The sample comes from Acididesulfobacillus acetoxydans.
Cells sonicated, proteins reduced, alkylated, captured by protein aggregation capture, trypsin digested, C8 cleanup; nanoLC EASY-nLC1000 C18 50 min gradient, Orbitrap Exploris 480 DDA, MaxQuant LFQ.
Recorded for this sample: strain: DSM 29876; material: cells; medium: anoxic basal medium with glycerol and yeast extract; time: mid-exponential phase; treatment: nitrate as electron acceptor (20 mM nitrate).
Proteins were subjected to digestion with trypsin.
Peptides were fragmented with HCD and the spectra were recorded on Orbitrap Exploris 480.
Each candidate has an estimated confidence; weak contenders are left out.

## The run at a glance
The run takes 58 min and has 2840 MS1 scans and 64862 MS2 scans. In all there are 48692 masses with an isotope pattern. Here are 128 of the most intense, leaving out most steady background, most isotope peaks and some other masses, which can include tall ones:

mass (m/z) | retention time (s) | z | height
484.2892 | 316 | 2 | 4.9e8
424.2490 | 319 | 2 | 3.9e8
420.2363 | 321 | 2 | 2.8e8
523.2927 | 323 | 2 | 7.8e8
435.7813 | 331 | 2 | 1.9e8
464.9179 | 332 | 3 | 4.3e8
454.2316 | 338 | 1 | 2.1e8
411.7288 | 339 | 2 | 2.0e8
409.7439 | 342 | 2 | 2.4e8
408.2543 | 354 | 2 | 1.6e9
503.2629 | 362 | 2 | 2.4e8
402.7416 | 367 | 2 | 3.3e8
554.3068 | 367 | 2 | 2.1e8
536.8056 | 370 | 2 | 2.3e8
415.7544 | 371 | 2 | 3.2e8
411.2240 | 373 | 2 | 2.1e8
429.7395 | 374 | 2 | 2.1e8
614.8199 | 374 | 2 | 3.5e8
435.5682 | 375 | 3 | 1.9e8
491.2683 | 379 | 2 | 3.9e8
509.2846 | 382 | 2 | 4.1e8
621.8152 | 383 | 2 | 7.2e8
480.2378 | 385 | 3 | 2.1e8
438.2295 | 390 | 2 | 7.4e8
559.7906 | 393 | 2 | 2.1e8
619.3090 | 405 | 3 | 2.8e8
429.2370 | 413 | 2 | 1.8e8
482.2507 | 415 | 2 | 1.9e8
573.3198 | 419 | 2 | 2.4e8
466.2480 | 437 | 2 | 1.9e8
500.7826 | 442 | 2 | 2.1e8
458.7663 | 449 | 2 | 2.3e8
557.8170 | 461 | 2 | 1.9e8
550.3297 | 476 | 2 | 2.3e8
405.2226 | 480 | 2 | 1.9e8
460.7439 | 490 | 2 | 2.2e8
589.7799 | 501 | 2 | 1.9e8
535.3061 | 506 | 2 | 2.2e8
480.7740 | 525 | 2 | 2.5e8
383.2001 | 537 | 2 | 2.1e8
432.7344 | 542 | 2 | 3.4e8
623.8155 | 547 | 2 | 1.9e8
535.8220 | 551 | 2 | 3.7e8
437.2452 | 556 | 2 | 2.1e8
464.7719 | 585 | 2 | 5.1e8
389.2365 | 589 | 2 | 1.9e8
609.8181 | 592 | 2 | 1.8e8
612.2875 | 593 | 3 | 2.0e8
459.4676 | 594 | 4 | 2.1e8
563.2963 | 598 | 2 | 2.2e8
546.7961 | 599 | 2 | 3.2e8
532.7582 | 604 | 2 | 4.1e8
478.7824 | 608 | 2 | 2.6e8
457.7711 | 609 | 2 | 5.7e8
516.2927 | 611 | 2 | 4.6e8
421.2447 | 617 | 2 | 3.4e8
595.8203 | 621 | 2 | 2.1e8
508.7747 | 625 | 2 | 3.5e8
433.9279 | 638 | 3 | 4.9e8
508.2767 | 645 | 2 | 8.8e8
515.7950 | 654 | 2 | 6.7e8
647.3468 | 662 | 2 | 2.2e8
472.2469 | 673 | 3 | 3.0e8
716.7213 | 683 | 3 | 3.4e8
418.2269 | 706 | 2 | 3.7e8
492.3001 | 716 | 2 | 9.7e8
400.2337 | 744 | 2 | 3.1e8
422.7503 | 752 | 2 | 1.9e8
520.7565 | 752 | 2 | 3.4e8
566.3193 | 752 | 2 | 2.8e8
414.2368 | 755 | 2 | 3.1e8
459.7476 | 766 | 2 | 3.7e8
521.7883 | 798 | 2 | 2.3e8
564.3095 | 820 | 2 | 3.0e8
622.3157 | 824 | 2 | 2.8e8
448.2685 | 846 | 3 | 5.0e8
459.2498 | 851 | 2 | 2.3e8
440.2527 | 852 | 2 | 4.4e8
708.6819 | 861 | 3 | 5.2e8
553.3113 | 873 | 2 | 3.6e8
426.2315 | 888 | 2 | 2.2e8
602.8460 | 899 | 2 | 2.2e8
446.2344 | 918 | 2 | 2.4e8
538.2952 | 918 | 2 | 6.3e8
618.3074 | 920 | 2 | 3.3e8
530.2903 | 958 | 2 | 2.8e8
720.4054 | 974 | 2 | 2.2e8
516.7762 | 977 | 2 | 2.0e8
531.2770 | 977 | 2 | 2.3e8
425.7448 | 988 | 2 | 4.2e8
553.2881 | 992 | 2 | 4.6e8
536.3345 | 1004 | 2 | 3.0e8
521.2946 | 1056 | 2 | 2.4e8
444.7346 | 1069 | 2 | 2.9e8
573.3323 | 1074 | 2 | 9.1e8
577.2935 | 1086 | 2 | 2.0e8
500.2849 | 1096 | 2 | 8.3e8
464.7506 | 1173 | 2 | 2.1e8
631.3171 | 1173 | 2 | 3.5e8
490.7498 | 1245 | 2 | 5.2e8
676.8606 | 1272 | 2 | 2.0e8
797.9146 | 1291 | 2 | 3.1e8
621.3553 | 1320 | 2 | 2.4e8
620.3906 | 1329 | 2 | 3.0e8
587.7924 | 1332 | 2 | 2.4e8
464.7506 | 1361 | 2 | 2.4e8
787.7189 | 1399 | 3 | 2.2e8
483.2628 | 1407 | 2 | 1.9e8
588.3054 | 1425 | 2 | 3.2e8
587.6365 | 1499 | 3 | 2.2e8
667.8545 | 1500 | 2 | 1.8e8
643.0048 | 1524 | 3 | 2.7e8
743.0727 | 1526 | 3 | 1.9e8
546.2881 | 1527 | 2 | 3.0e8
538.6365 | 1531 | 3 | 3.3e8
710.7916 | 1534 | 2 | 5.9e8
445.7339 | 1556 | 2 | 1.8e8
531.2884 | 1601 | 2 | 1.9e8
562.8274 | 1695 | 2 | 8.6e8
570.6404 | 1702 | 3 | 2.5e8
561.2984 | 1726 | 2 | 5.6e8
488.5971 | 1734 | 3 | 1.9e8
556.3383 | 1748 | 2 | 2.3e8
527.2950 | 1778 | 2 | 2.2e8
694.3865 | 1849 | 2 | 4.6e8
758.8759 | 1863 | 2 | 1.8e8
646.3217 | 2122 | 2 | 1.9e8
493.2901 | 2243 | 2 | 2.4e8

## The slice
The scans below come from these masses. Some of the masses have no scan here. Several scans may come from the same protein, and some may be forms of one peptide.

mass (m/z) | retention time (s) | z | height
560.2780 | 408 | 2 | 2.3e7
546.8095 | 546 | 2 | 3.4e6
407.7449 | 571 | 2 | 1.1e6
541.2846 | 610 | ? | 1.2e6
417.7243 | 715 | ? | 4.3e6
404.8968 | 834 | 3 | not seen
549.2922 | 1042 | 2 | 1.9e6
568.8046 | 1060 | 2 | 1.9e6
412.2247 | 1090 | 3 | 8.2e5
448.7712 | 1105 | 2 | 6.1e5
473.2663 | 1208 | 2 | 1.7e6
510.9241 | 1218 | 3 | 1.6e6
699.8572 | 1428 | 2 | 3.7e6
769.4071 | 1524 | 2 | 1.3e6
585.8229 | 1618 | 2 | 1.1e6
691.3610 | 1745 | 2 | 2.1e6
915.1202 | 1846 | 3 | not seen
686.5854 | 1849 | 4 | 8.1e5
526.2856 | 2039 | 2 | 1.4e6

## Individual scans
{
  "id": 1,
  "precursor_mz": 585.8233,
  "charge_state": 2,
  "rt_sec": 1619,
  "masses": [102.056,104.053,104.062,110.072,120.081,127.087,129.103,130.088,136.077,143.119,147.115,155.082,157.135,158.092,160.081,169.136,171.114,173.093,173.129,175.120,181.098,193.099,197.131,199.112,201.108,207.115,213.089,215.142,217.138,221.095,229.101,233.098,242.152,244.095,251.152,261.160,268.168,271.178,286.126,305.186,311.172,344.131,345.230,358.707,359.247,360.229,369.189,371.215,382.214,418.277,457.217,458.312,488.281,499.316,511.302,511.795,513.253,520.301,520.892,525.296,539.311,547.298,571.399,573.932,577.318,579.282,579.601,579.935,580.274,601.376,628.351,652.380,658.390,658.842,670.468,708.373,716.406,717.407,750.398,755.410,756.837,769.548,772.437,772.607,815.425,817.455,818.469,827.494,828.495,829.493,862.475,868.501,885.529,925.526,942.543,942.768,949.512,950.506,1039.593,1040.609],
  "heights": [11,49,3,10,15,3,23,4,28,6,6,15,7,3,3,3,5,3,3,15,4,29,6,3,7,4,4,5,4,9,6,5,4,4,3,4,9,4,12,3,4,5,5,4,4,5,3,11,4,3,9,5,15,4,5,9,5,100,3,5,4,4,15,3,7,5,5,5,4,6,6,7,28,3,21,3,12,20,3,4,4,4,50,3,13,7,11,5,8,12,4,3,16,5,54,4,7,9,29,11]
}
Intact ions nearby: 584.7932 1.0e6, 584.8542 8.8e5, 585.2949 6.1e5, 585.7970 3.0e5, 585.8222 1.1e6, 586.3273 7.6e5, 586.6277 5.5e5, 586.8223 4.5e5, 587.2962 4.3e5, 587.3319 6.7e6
Annotation: y1 at 175.120, y3 at 359.247, y4 at 488.281, y5 at 601.376, y6 at 658.390, y7 at 772.437, y8 at 885.529, y9 at 942.543, y10 at 1039.593, y10^2 at 520.301, b2 at 229.101, b3 at 286.126, b5 at 513.253, y1-NH3 at 158.092, y2-NH3 at 271.178, y7-NH3 at 755.410, y8-NH3 at 868.501, y9-NH3 at 925.526, y10-H2O^2 at 511.302, y10-NH3^2 at 511.795, a2 at 201.108, parent-NH3^2 at 577.318, int PG-CO at 127.087, int GL-CO at 143.119, int PG at 155.082, int GL at 171.114, int PGL at 268.168, int PGLN at 382.214, immonium E at 102.056, immonium M at 104.053
Possible identities:
  MPGLNGIEAIR, 99%

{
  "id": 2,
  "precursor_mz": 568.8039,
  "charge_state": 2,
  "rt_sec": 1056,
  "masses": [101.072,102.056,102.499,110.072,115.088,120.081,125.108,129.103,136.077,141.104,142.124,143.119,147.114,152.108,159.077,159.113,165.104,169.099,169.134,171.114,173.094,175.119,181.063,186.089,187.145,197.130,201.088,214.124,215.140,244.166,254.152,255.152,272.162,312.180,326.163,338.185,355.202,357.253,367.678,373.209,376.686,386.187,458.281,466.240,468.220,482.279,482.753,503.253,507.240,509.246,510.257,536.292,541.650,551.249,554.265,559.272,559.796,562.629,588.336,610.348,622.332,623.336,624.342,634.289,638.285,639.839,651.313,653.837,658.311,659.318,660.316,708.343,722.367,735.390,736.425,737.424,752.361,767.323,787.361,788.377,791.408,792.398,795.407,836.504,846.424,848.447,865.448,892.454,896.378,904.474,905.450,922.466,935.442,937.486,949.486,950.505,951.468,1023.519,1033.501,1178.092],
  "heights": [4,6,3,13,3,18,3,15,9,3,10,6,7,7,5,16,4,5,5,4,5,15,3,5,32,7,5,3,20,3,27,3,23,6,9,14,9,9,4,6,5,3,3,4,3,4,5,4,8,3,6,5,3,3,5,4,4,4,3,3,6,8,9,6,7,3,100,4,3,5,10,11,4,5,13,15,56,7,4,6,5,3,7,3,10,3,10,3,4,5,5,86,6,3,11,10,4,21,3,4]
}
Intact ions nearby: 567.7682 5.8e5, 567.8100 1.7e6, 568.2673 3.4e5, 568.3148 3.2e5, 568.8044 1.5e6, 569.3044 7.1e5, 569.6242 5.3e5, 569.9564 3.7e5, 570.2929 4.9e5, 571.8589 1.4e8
Annotation: y1 at 175.119, y2 at 338.185, y4 at 554.265, y5 at 651.313, y5^2 at 326.163, y6 at 752.361, y6^2 at 376.686, y7 at 865.448, y8 at 922.466, y9 at 1023.519, b2 at 215.140, b3 at 272.162, y5-NH3 at 634.289, y6-H2O^2 at 367.678, y8-NH3 at 905.450, y9-H2O^2 at 503.253, b2-H2O at 197.130, b3-H2O at 254.152, a2 at 187.145, a3 at 244.166, parent-H2O^2 at 559.796, int GL-CO at 143.119, int TG at 159.077, int GL at 171.114, int TGLT at 373.209, immonium E at 102.056, immonium Y at 136.077
Possible identities:
  LTGLTPSEYR, 99%

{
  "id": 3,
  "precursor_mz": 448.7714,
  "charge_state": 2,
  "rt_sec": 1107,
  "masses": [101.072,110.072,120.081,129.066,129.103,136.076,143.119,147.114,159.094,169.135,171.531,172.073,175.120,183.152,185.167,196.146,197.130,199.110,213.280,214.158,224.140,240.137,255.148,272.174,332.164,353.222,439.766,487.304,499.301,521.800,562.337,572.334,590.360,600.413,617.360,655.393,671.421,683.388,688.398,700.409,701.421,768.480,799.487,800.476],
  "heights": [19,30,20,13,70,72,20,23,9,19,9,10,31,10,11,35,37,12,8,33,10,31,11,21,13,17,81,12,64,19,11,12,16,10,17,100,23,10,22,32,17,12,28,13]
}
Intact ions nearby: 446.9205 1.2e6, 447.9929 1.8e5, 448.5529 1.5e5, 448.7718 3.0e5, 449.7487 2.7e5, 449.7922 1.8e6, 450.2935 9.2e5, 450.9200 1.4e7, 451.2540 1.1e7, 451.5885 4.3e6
Annotation: y1 at 175.120, y2 at 272.174, y4 at 499.301, y6 at 655.393, y7 at 768.480, y2-NH3 at 255.148, b2-H2O at 224.140, a1 at 101.072, a2 at 214.158, parent-H2O^2 at 439.766
Possible identities:
  QLGVNIPR, 99%

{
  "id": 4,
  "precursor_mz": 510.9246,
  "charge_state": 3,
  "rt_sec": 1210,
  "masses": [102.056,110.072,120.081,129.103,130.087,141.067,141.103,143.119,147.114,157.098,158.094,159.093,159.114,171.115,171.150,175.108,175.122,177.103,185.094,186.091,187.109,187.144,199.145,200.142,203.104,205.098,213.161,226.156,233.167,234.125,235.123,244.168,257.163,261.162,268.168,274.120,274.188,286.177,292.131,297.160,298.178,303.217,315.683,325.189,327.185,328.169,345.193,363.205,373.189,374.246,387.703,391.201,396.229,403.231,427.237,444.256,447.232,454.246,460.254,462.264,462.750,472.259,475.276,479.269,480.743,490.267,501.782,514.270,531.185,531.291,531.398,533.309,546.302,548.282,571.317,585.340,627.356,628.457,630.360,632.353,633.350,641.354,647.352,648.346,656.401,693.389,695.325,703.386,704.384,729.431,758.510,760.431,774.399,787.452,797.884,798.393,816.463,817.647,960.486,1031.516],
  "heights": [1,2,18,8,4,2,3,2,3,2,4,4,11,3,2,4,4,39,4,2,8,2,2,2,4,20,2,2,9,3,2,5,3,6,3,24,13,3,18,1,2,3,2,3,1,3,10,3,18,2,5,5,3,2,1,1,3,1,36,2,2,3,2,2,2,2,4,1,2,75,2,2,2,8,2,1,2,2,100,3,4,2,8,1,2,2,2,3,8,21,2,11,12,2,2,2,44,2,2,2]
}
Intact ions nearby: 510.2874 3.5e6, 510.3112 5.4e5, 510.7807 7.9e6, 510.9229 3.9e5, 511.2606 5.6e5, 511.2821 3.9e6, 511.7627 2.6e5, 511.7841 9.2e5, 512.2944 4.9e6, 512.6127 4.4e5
Annotation: y1 at 175.122, y2 at 303.217, y5 at 546.302, y7 at 774.399, y7^2 at 387.703, y8 at 960.486, y8^2 at 480.743, y9 at 1031.516, b2 at 186.091, a2 at 158.094, immonium W at 159.093
Possible identities:
  NASNIAWPMAGDKR, 90%
Probably mixed in: GFSVVAGEVR (2+), giving b2 at 205.098, y2 at 274.188, b3 at 292.131, b4 at 391.201, y3 at 403.231, y4 at 460.254, b5 at 490.267, y5 at 531.291, y6 at 630.360, y7 at 729.431, y8 at 816.463

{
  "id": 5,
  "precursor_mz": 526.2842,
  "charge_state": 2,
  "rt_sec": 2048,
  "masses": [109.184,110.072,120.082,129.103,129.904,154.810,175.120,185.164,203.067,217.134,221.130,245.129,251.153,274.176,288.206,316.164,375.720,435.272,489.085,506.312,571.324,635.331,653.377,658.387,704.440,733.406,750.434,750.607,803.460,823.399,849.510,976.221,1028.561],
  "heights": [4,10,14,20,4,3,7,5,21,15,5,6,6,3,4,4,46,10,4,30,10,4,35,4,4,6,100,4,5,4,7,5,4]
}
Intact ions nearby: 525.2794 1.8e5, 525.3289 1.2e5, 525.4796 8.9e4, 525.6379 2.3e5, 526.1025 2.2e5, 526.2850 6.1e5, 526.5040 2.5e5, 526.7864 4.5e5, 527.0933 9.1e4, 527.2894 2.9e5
Annotation: y1 at 175.120, y2 at 288.206, y3 at 435.272, y4 at 506.312, y5 at 653.377, y6 at 750.434, y6^2 at 375.720, y7 at 849.510, b2 at 203.067, y6-NH3 at 733.406, int PF-CO at 217.134, int PF at 245.129, immonium F at 120.082
Possible identities:
  SDVPFAFLR, 99%

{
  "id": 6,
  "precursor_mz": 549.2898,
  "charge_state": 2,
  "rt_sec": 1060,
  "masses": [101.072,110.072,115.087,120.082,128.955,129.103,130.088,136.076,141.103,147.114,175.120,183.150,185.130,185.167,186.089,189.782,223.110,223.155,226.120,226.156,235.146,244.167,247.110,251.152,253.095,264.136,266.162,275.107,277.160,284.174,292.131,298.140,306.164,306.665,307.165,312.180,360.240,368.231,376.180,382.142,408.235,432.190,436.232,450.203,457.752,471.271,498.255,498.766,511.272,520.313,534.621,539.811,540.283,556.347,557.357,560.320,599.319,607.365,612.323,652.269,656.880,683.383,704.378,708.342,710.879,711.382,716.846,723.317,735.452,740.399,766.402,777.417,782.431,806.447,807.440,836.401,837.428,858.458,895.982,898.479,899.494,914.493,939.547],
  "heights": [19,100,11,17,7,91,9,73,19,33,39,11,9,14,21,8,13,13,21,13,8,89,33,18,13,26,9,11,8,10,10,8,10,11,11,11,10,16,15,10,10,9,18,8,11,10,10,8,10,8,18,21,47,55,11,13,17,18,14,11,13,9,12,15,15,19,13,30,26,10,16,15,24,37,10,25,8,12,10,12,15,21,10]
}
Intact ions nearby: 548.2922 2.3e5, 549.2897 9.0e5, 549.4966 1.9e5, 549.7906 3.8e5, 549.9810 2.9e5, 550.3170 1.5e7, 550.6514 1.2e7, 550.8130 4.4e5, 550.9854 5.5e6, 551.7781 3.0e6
Annotation: y1 at 147.114, y2 at 244.167, y6 at 556.347, y8 at 806.447, b2 at 292.131, y1-H2O at 129.103, y1-NH3 at 130.088, y2-H2O at 226.156, b2-NH3 at 275.107, b7-H2O at 723.317, b8-H2O at 836.401, a1 at 101.072, a2 at 264.136, parent-H2O^2 at 540.283, immonium Y at 136.076
Possible identities:
  QYSYGAALPK, 90%

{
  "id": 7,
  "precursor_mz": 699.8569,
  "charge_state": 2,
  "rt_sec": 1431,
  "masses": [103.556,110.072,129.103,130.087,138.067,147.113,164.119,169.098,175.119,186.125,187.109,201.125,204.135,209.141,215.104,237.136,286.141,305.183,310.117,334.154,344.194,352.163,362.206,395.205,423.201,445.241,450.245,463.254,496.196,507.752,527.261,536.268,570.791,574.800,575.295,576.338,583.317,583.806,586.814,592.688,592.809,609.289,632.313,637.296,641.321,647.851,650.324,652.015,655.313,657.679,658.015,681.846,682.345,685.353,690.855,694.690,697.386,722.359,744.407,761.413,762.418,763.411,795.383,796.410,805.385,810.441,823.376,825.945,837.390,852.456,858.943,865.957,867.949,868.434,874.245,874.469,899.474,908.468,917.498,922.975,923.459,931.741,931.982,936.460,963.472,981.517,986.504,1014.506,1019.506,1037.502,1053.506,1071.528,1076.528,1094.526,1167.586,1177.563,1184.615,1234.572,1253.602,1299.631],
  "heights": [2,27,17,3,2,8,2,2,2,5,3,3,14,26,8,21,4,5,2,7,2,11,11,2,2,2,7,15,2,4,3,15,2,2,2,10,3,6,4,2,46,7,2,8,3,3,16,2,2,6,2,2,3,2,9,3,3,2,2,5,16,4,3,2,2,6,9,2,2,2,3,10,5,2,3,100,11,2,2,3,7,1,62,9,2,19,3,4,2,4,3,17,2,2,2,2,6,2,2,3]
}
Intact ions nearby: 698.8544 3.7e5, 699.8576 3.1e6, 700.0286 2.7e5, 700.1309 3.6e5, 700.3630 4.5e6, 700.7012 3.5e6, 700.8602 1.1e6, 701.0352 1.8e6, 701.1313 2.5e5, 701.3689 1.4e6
Annotation: y1 at 147.113, y2 at 204.135, y3 at 305.183, y4 at 362.206, y5 at 463.254, y6 at 576.338, y7 at 762.418, y8 at 899.474, y8^2 at 450.245, y9 at 1014.506, y9^2 at 507.752, y10 at 1071.528, y10^2 at 536.268, y11 at 1184.615, y11^2 at 592.809, y12 at 1299.631, y12^2 at 650.324, b2 at 215.104, b6 at 637.296, b7 at 823.376, b8 at 936.460, b9 at 1037.502, b10 at 1094.526, y1-H2O at 129.103, y1-NH3 at 130.087, y2-H2O at 186.125, y4-H2O at 344.194, y5-H2O at 445.241, y7-H2O at 744.407, y10-H2O at 1053.506, y10-H2O^2 at 527.261, y11-NH3 at 1167.586, y11-H2O^2 at 583.806, y12-H2O^2 at 641.321, b9-H2O at 1019.506, b10-H2O at 1076.528, b11-H2O at 1177.563, a2 at 187.109, a7 at 795.383, a8 at 908.468, parent-H2O^2 at 690.855, int DIG at 286.141, int GDH at 310.117, int IGDH at 423.201, int GDHW at 496.196, immonium H at 110.072
Possible identities:
  VDIGDHWLTGTGK, 99%

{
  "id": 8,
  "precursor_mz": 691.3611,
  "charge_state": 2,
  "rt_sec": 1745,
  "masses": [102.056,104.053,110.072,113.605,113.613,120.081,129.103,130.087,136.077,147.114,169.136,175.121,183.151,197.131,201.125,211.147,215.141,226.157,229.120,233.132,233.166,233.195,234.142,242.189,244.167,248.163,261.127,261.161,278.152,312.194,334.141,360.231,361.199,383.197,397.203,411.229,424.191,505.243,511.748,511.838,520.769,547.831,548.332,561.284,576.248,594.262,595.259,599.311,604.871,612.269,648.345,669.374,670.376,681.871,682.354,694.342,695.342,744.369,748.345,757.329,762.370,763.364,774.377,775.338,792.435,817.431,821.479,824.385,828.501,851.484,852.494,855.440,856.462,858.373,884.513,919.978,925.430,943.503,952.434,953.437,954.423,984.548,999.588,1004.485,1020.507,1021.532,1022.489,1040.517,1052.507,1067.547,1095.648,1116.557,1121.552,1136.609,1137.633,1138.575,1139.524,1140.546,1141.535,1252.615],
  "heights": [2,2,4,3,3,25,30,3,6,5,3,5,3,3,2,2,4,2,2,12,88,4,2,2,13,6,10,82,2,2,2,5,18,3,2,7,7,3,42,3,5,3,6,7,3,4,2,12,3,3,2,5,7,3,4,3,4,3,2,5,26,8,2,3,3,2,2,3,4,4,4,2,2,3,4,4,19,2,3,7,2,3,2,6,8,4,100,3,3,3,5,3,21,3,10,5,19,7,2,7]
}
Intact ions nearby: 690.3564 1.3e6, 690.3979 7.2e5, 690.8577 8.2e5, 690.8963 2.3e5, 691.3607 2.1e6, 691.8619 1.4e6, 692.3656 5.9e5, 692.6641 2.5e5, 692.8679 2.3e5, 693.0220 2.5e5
Annotation: y1 at 147.114, y2 at 248.163, y3 at 411.229, y5 at 599.311, y6 at 762.370, y7 at 925.430, y8 at 1022.489, y8^2 at 511.748, y9 at 1121.552, y9^2 at 561.284, b2 at 261.161, b3 at 360.231, y1-H2O at 129.103, y1-NH3 at 130.087, y6-H2O at 744.369, y8-H2O at 1004.485, b9-H2O at 1116.557, a2 at 233.166, parent-H2O^2 at 682.354, int VP-CO at 169.136, int VP at 197.131, int PY-CO at 233.132, int PY at 261.127, int PYY at 424.191, int PYYST at 612.269, int PYYSTY at 775.338, immonium F at 120.081, immonium Y at 136.077
Possible identities:
  FIVPYYSTYTK, 99%

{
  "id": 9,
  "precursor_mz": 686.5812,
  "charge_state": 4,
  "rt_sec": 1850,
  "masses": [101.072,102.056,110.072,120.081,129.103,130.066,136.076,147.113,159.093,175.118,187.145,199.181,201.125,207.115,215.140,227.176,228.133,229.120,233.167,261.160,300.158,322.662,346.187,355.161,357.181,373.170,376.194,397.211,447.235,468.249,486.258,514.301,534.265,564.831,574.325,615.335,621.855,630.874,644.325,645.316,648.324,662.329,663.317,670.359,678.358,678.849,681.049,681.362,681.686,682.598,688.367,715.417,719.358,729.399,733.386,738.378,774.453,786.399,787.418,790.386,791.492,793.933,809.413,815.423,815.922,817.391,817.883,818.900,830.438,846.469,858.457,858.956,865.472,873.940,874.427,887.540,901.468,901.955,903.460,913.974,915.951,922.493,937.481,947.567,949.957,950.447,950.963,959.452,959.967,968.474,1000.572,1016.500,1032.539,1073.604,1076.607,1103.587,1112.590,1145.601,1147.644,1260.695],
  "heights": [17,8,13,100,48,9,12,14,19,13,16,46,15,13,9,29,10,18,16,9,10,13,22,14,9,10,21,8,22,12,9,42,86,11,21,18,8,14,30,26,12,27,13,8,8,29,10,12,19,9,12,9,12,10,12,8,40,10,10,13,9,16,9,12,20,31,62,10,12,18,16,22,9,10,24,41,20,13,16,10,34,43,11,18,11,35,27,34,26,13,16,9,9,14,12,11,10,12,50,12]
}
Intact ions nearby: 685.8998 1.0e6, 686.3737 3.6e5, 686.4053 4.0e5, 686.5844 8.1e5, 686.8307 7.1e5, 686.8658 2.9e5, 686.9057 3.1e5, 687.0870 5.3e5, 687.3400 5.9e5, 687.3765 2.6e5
Annotation: y1 at 175.118, y3 at 376.194, y4 at 447.235, y5 at 534.265, y6 at 662.329, b2 at 261.160, b9 at 1103.587, b13^2 at 817.391, b14^2 at 873.940, y6-H2O at 644.325, y6-H2O^2 at 322.662, b15-NH3^2 at 915.951, b16-NH3^2 at 959.452, a2 at 233.167, immonium Q at 101.072, immonium E at 102.056, immonium H at 110.072, immonium F at 120.081, immonium Y at 136.076
Possible identities:
  FLEESRDILHDYDLTSFQSASNR, 90%

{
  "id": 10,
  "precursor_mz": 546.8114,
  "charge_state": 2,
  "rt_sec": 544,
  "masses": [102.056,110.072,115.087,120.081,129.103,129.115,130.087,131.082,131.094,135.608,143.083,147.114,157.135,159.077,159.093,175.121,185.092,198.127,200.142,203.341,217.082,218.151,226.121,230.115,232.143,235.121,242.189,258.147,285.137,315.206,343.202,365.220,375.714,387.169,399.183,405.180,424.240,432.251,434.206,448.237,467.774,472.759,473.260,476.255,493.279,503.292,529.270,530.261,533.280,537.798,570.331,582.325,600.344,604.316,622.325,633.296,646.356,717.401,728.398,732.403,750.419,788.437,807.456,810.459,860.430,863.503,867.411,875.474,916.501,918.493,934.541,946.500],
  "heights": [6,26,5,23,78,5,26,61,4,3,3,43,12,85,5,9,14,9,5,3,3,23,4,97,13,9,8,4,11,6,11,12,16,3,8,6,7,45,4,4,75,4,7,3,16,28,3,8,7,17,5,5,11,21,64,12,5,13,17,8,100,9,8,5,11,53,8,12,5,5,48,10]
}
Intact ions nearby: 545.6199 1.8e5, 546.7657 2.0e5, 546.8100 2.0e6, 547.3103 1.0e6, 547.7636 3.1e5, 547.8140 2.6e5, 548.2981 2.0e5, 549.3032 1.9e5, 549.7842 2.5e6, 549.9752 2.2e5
Annotation: y1 at 147.114, y2 at 218.151, y3 at 365.220, y4 at 493.279, y5 at 622.325, y6 at 750.419, y6^2 at 375.714, y7 at 863.503, y7^2 at 432.251, y8 at 934.541, y8^2 at 467.774, y9^2 at 503.292, b2 at 159.077, b3 at 230.115, b4 at 343.202, b6 at 600.344, b7 at 728.398, b8 at 875.474, b9 at 946.500, y1-H2O at 129.103, y1-NH3 at 130.087, y2-H2O at 200.142, y4-NH3 at 476.255, y5-H2O at 604.316, y6-H2O at 732.403, b6-H2O at 582.325, a2 at 131.082, a4 at 315.206, parent-H2O^2 at 537.798, int AA-CO at 115.087, int AA at 143.083, int LK at 242.189, int KE at 258.147, int EQF-H2O at 387.169, int EQF at 405.180, immonium E at 102.056, immonium F at 120.081
Possible identities:
  SAALKEQFAK, 99%

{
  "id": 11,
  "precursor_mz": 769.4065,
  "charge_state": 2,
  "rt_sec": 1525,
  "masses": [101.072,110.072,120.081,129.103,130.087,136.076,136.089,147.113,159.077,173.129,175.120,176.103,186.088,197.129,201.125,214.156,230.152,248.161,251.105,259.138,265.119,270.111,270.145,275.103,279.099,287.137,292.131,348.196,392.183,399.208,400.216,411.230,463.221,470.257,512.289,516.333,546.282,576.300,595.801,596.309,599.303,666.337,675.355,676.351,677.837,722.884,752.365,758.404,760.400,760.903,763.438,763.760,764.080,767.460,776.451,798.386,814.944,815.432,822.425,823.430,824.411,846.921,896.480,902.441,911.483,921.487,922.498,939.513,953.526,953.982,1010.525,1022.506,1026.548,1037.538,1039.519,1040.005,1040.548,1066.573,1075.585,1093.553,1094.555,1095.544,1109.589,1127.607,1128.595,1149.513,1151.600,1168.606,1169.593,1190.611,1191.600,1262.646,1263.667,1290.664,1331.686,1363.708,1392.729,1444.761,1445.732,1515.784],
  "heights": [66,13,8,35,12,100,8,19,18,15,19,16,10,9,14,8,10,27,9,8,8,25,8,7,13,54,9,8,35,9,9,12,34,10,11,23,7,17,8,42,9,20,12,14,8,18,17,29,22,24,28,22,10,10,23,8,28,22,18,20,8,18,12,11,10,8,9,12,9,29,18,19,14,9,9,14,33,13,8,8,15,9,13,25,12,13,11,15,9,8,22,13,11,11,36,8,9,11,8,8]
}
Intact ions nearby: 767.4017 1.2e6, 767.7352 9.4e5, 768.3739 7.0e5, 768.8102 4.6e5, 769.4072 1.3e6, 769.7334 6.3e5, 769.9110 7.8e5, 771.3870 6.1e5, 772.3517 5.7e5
Against scan 8, this peptide measures about 156.09 Da heavier. Recurring here: that scan's y1, y2, y3, y5 and y8. Shifted by that mass: that scan's b3 to 516.333 (b4 here).
Annotation: y1 at 147.113, y2 at 248.161, y3 at 411.230, y5 at 599.303, y7^2 at 463.221, y8 at 1022.506, b4 at 516.333, b6 at 776.451, b7 at 939.513, b7^2 at 470.257, b8 at 1026.548, b9 at 1127.607, b10 at 1290.664, y1-H2O at 129.103, y1-NH3 at 130.087, y2-H2O at 230.152, y11-H2O at 1363.708, b7-H2O at 921.487, b7-NH3 at 922.498, b9-H2O at 1109.589, parent-H2O^2 at 760.400, parent-NH3^2 at 760.903, immonium F at 120.081, immonium Y at 136.076
Possible identities:
  RFIVPYYSTYTK, 99%
Probably mixed in: TGQIDYLAIYQSDAKQNHLK (3+), giving b2 at 159.077, b3 at 287.137, y6 at 767.460, y8 at 953.526, y9 at 1040.548, y11 at 1331.686, y12 at 1444.761

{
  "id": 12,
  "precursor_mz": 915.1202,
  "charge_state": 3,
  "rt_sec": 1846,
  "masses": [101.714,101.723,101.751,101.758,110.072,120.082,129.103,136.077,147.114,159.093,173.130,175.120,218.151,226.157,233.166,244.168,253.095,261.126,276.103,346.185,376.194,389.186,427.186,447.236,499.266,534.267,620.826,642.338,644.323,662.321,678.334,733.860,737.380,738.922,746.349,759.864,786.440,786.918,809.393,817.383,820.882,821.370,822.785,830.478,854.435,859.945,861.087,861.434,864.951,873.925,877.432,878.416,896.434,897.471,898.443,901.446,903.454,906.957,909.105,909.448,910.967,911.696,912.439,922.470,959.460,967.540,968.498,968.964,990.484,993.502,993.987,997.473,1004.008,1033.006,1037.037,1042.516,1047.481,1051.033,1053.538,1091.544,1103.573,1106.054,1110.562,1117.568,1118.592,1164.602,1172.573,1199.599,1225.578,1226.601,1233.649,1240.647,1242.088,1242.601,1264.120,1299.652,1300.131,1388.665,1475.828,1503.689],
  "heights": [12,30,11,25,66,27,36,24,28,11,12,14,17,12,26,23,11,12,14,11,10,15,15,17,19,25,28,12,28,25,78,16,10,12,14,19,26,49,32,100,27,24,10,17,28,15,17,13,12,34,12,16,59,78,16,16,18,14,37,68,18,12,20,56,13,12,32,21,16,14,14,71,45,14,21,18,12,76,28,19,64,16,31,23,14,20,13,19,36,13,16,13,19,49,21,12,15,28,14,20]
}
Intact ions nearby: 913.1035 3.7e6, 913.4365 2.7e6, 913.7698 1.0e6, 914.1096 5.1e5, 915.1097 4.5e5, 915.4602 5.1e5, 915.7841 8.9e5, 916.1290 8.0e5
The same neutral mass as scan 9, at another charge and at about the same time. The peaks in common include scan 9's b9, b13^2, b14^2, y1, y3, y4, y5 and y6.
Annotation: y1 at 175.120, y3 at 376.194, y4 at 447.236, y5 at 534.267, y6 at 662.321, y7 at 809.393, y8 at 896.434, y9 at 997.473, y10 at 1110.562, y11 at 1225.578, y12 at 1388.665, y13 at 1503.689, y14^2 at 820.882, y15^2 at 877.432, y21^2 at 1242.088, b8 at 990.484, b9 at 1103.573, b10 at 1240.647, b10^2 at 620.826, b11^2 at 678.334, b12^2 at 759.864, b13^2 at 817.383, b14^2 at 873.925, y6-H2O at 644.323, y8-H2O at 878.416, b16-NH3^2 at 959.460, b17-NH3^2 at 1033.006, a2 at 233.166, parent-H2O^3 at 909.105, parent-NH3^3 at 909.448, int HD at 253.095, immonium H at 110.072, immonium F at 120.082, immonium Y at 136.077
Possible identities:
  FLEESRDILHDYDLTSFQSASNR, 90%

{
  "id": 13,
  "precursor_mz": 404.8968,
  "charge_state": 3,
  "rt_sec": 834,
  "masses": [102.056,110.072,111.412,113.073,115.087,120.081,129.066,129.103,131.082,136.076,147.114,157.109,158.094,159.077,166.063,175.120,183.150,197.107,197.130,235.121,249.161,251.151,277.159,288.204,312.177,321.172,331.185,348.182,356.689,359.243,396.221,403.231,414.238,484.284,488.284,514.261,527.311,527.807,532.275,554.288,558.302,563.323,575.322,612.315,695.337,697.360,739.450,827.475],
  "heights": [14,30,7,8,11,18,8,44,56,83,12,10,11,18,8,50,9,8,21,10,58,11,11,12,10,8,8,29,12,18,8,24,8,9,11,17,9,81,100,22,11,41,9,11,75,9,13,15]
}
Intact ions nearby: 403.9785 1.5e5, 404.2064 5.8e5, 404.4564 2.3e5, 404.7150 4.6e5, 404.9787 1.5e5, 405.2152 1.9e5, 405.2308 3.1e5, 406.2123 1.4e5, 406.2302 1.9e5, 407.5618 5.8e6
Annotation: y1 at 175.120, y2 at 288.204, y3 at 359.243, y4 at 488.284, y7 at 827.475, y7^2 at 414.238, y9^2 at 527.807, y10^2 at 563.323, b2 at 159.077, b6 at 612.315, y1-H2O at 157.109, y1-NH3 at 158.094, a2 at 131.082, immonium E at 102.056
Possible identities:
  SAARPELEALR, 99%

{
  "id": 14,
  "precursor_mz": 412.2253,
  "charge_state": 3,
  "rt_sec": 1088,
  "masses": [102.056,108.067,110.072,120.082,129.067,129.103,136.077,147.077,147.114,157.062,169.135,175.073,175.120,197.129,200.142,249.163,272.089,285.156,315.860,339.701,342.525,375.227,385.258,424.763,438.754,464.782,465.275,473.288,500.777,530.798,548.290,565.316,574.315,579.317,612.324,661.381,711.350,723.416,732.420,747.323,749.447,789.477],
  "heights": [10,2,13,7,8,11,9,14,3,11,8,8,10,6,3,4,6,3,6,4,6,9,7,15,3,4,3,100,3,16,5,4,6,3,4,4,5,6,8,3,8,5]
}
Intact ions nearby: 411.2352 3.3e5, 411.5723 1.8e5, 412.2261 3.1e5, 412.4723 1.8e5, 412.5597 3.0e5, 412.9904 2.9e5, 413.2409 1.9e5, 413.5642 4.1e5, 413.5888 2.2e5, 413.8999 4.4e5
Annotation: y1 at 175.120, y6 at 749.447, y6^2 at 375.227, y7^2 at 424.763, y8^2 at 473.288, y8^3 at 315.860, y9^2 at 530.798, y10^2 at 574.315, b2 at 175.073, y5-NH3 at 661.381, y6-NH3 at 732.420, y10-H2O^2 at 565.316, b2-H2O at 157.062, b3-H2O at 272.089, a2 at 147.077, int PV-CO at 169.135, int PV at 197.129, immonium F at 120.082
Possible identities:
  SSDPVAFSLRR, 99%

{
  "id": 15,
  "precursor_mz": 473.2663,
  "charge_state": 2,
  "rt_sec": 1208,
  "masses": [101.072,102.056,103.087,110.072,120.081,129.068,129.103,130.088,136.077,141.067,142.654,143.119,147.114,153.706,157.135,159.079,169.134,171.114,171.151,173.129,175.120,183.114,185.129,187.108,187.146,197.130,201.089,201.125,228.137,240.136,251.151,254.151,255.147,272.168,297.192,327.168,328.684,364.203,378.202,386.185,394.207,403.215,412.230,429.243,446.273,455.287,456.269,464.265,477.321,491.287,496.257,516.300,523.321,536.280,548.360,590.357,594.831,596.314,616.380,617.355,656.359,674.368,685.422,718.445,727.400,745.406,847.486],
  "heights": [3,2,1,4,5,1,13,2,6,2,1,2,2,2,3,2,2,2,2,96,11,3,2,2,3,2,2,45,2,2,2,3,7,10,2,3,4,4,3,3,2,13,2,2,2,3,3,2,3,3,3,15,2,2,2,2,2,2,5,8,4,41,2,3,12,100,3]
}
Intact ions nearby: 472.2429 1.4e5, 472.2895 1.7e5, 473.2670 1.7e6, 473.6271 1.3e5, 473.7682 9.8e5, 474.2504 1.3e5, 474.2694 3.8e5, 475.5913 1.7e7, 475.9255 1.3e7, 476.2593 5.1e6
Annotation: y1 at 175.120, y3 at 403.215, y4 at 516.300, y5 at 617.355, y6 at 674.368, y7 at 745.406, b2 at 201.125, y2-NH3 at 255.147, y3-NH3 at 386.185, y6-H2O at 656.359, y6-H2O^2 at 328.684, y7-H2O at 727.400, y7-H2O^2 at 364.203, b2-H2O at 183.114, b3-H2O at 254.151, a2 at 173.129, parent-H2O^2 at 464.265, int AG-CO at 101.072, int AG at 129.068, int GT-H2O at 141.067, int LA-CO at 157.135, int GT at 159.079, int LA at 185.129
Possible identities:
  SLAGTIMPR, 99%
Probably mixed in: EGSVVVEKVLSSGK (3+), giving y1 at 147.114, y4 at 378.202, y5 at 491.287, y6 at 590.357, y7 at 718.445

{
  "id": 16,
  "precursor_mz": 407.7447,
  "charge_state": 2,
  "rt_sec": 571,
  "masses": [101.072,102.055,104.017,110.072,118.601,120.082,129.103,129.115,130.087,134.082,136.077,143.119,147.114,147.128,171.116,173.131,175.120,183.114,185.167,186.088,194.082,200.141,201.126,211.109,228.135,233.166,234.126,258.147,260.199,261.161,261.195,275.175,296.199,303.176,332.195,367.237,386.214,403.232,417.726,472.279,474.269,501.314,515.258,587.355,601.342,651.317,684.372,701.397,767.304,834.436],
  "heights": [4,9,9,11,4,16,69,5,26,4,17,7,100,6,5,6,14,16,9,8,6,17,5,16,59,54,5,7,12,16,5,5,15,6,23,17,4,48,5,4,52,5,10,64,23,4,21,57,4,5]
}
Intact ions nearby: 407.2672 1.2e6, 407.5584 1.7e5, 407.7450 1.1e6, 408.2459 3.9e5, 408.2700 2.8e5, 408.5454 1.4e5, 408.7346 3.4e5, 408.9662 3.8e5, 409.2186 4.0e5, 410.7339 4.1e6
Annotation: y1 at 147.114, y2 at 275.175, y3 at 332.195, y4 at 403.232, y5 at 474.269, y6 at 587.355, y7 at 701.397, b2 at 228.135, y1-H2O at 129.103, y1-NH3 at 130.087, y2-NH3 at 258.147, y7-NH3 at 684.372, b2-NH3 at 211.109, a2 at 200.141, int GQ at 186.088, immonium Q at 101.072
Possible identities:
  LNLAAGQK, 99%

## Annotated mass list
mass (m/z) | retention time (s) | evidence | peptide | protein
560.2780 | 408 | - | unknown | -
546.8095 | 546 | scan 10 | SAALKEQFAK | Stage 0 sporulation protein A homolog (A0A8S0W6N8)
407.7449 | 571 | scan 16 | LNLAAGQK | Circadian input-output histidine kinase CikA (A0A8S0WEF9)
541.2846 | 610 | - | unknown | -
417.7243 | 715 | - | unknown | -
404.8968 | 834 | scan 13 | SAARPELEALR | Circadian input-output histidine kinase CikA (A0A8S0WEF9)
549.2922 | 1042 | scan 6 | QYSYGAALPK | Glycosyltransferase RgtA/B/C/D-like domain-containing protein (A0A8S0Y1K5)
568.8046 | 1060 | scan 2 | LTGLTPSEYR | Stage 0 sporulation protein A homolog (A0A8S0W6N8)
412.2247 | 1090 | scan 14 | SSDPVAFSLRR | Stage 0 sporulation protein A homolog (A0A8S0W6N8)
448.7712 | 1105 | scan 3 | QLGVNIPR | Circadian input-output histidine kinase CikA (A0A8S0WEF9)
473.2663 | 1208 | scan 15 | SLAGTIMPR | Glycosyltransferase RgtA/B/C/D-like domain-containing protein (A0A8S0Y1K5)
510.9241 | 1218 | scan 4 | NASNIAWPMAGDKR | Glycosyltransferase RgtA/B/C/D-like domain-containing protein (A0A8S0Y1K5)
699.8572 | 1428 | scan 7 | VDIGDHWLTGTGK | Glycosyltransferase RgtA/B/C/D-like domain-containing protein (A0A8S0Y1K5)
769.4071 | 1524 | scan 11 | RFIVPYYSTYTK | Glycosyltransferase RgtA/B/C/D-like domain-containing protein (A0A8S0Y1K5)
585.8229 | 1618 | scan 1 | MPGLNGIEAIR | Stage 0 sporulation protein A homolog (A0A8S0W6N8)
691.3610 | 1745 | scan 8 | FIVPYYSTYTK | Glycosyltransferase RgtA/B/C/D-like domain-containing protein (A0A8S0Y1K5)
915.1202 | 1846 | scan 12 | FLEESRDILHDYDLTSFQSASNR | Glycosyltransferase RgtA/B/C/D-like domain-containing protein (A0A8S0Y1K5)
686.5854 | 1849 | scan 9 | FLEESRDILHDYDLTSFQSASNR | Glycosyltransferase RgtA/B/C/D-like domain-containing protein (A0A8S0Y1K5)
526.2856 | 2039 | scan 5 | SDVPFAFLR | Glycosyltransferase RgtA/B/C/D-like domain-containing protein (A0A8S0Y1K5)

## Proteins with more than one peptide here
- Scans 1, 2, 10 and 14: 4 peptides of Stage 0 sporulation protein A homolog (DEACI_0415, A0A8S0W6N8). These scans cover residues 82-92, 157-166, 217-227 and 542-551 of its 561 residues.
- Scans 3, 13 and 16: 3 peptides of Circadian input-output histidine kinase CikA (DEACI_0732, A0A8S0WEF9). These scans cover residues 778-785, 885-892 and 1785-1795 of its 2054 residues.
- Scans 4, 5, 6, 7, 8, 9, 11, 12 and 15: 8 peptides of Glycosyltransferase RgtA/B/C/D-like domain-containing protein (DEACI_0191, A0A8S0Y1K5). These scans cover residues 116-124, 468-490, 515-523, 572-583, 600-609 and 640-666 of its 731 residues.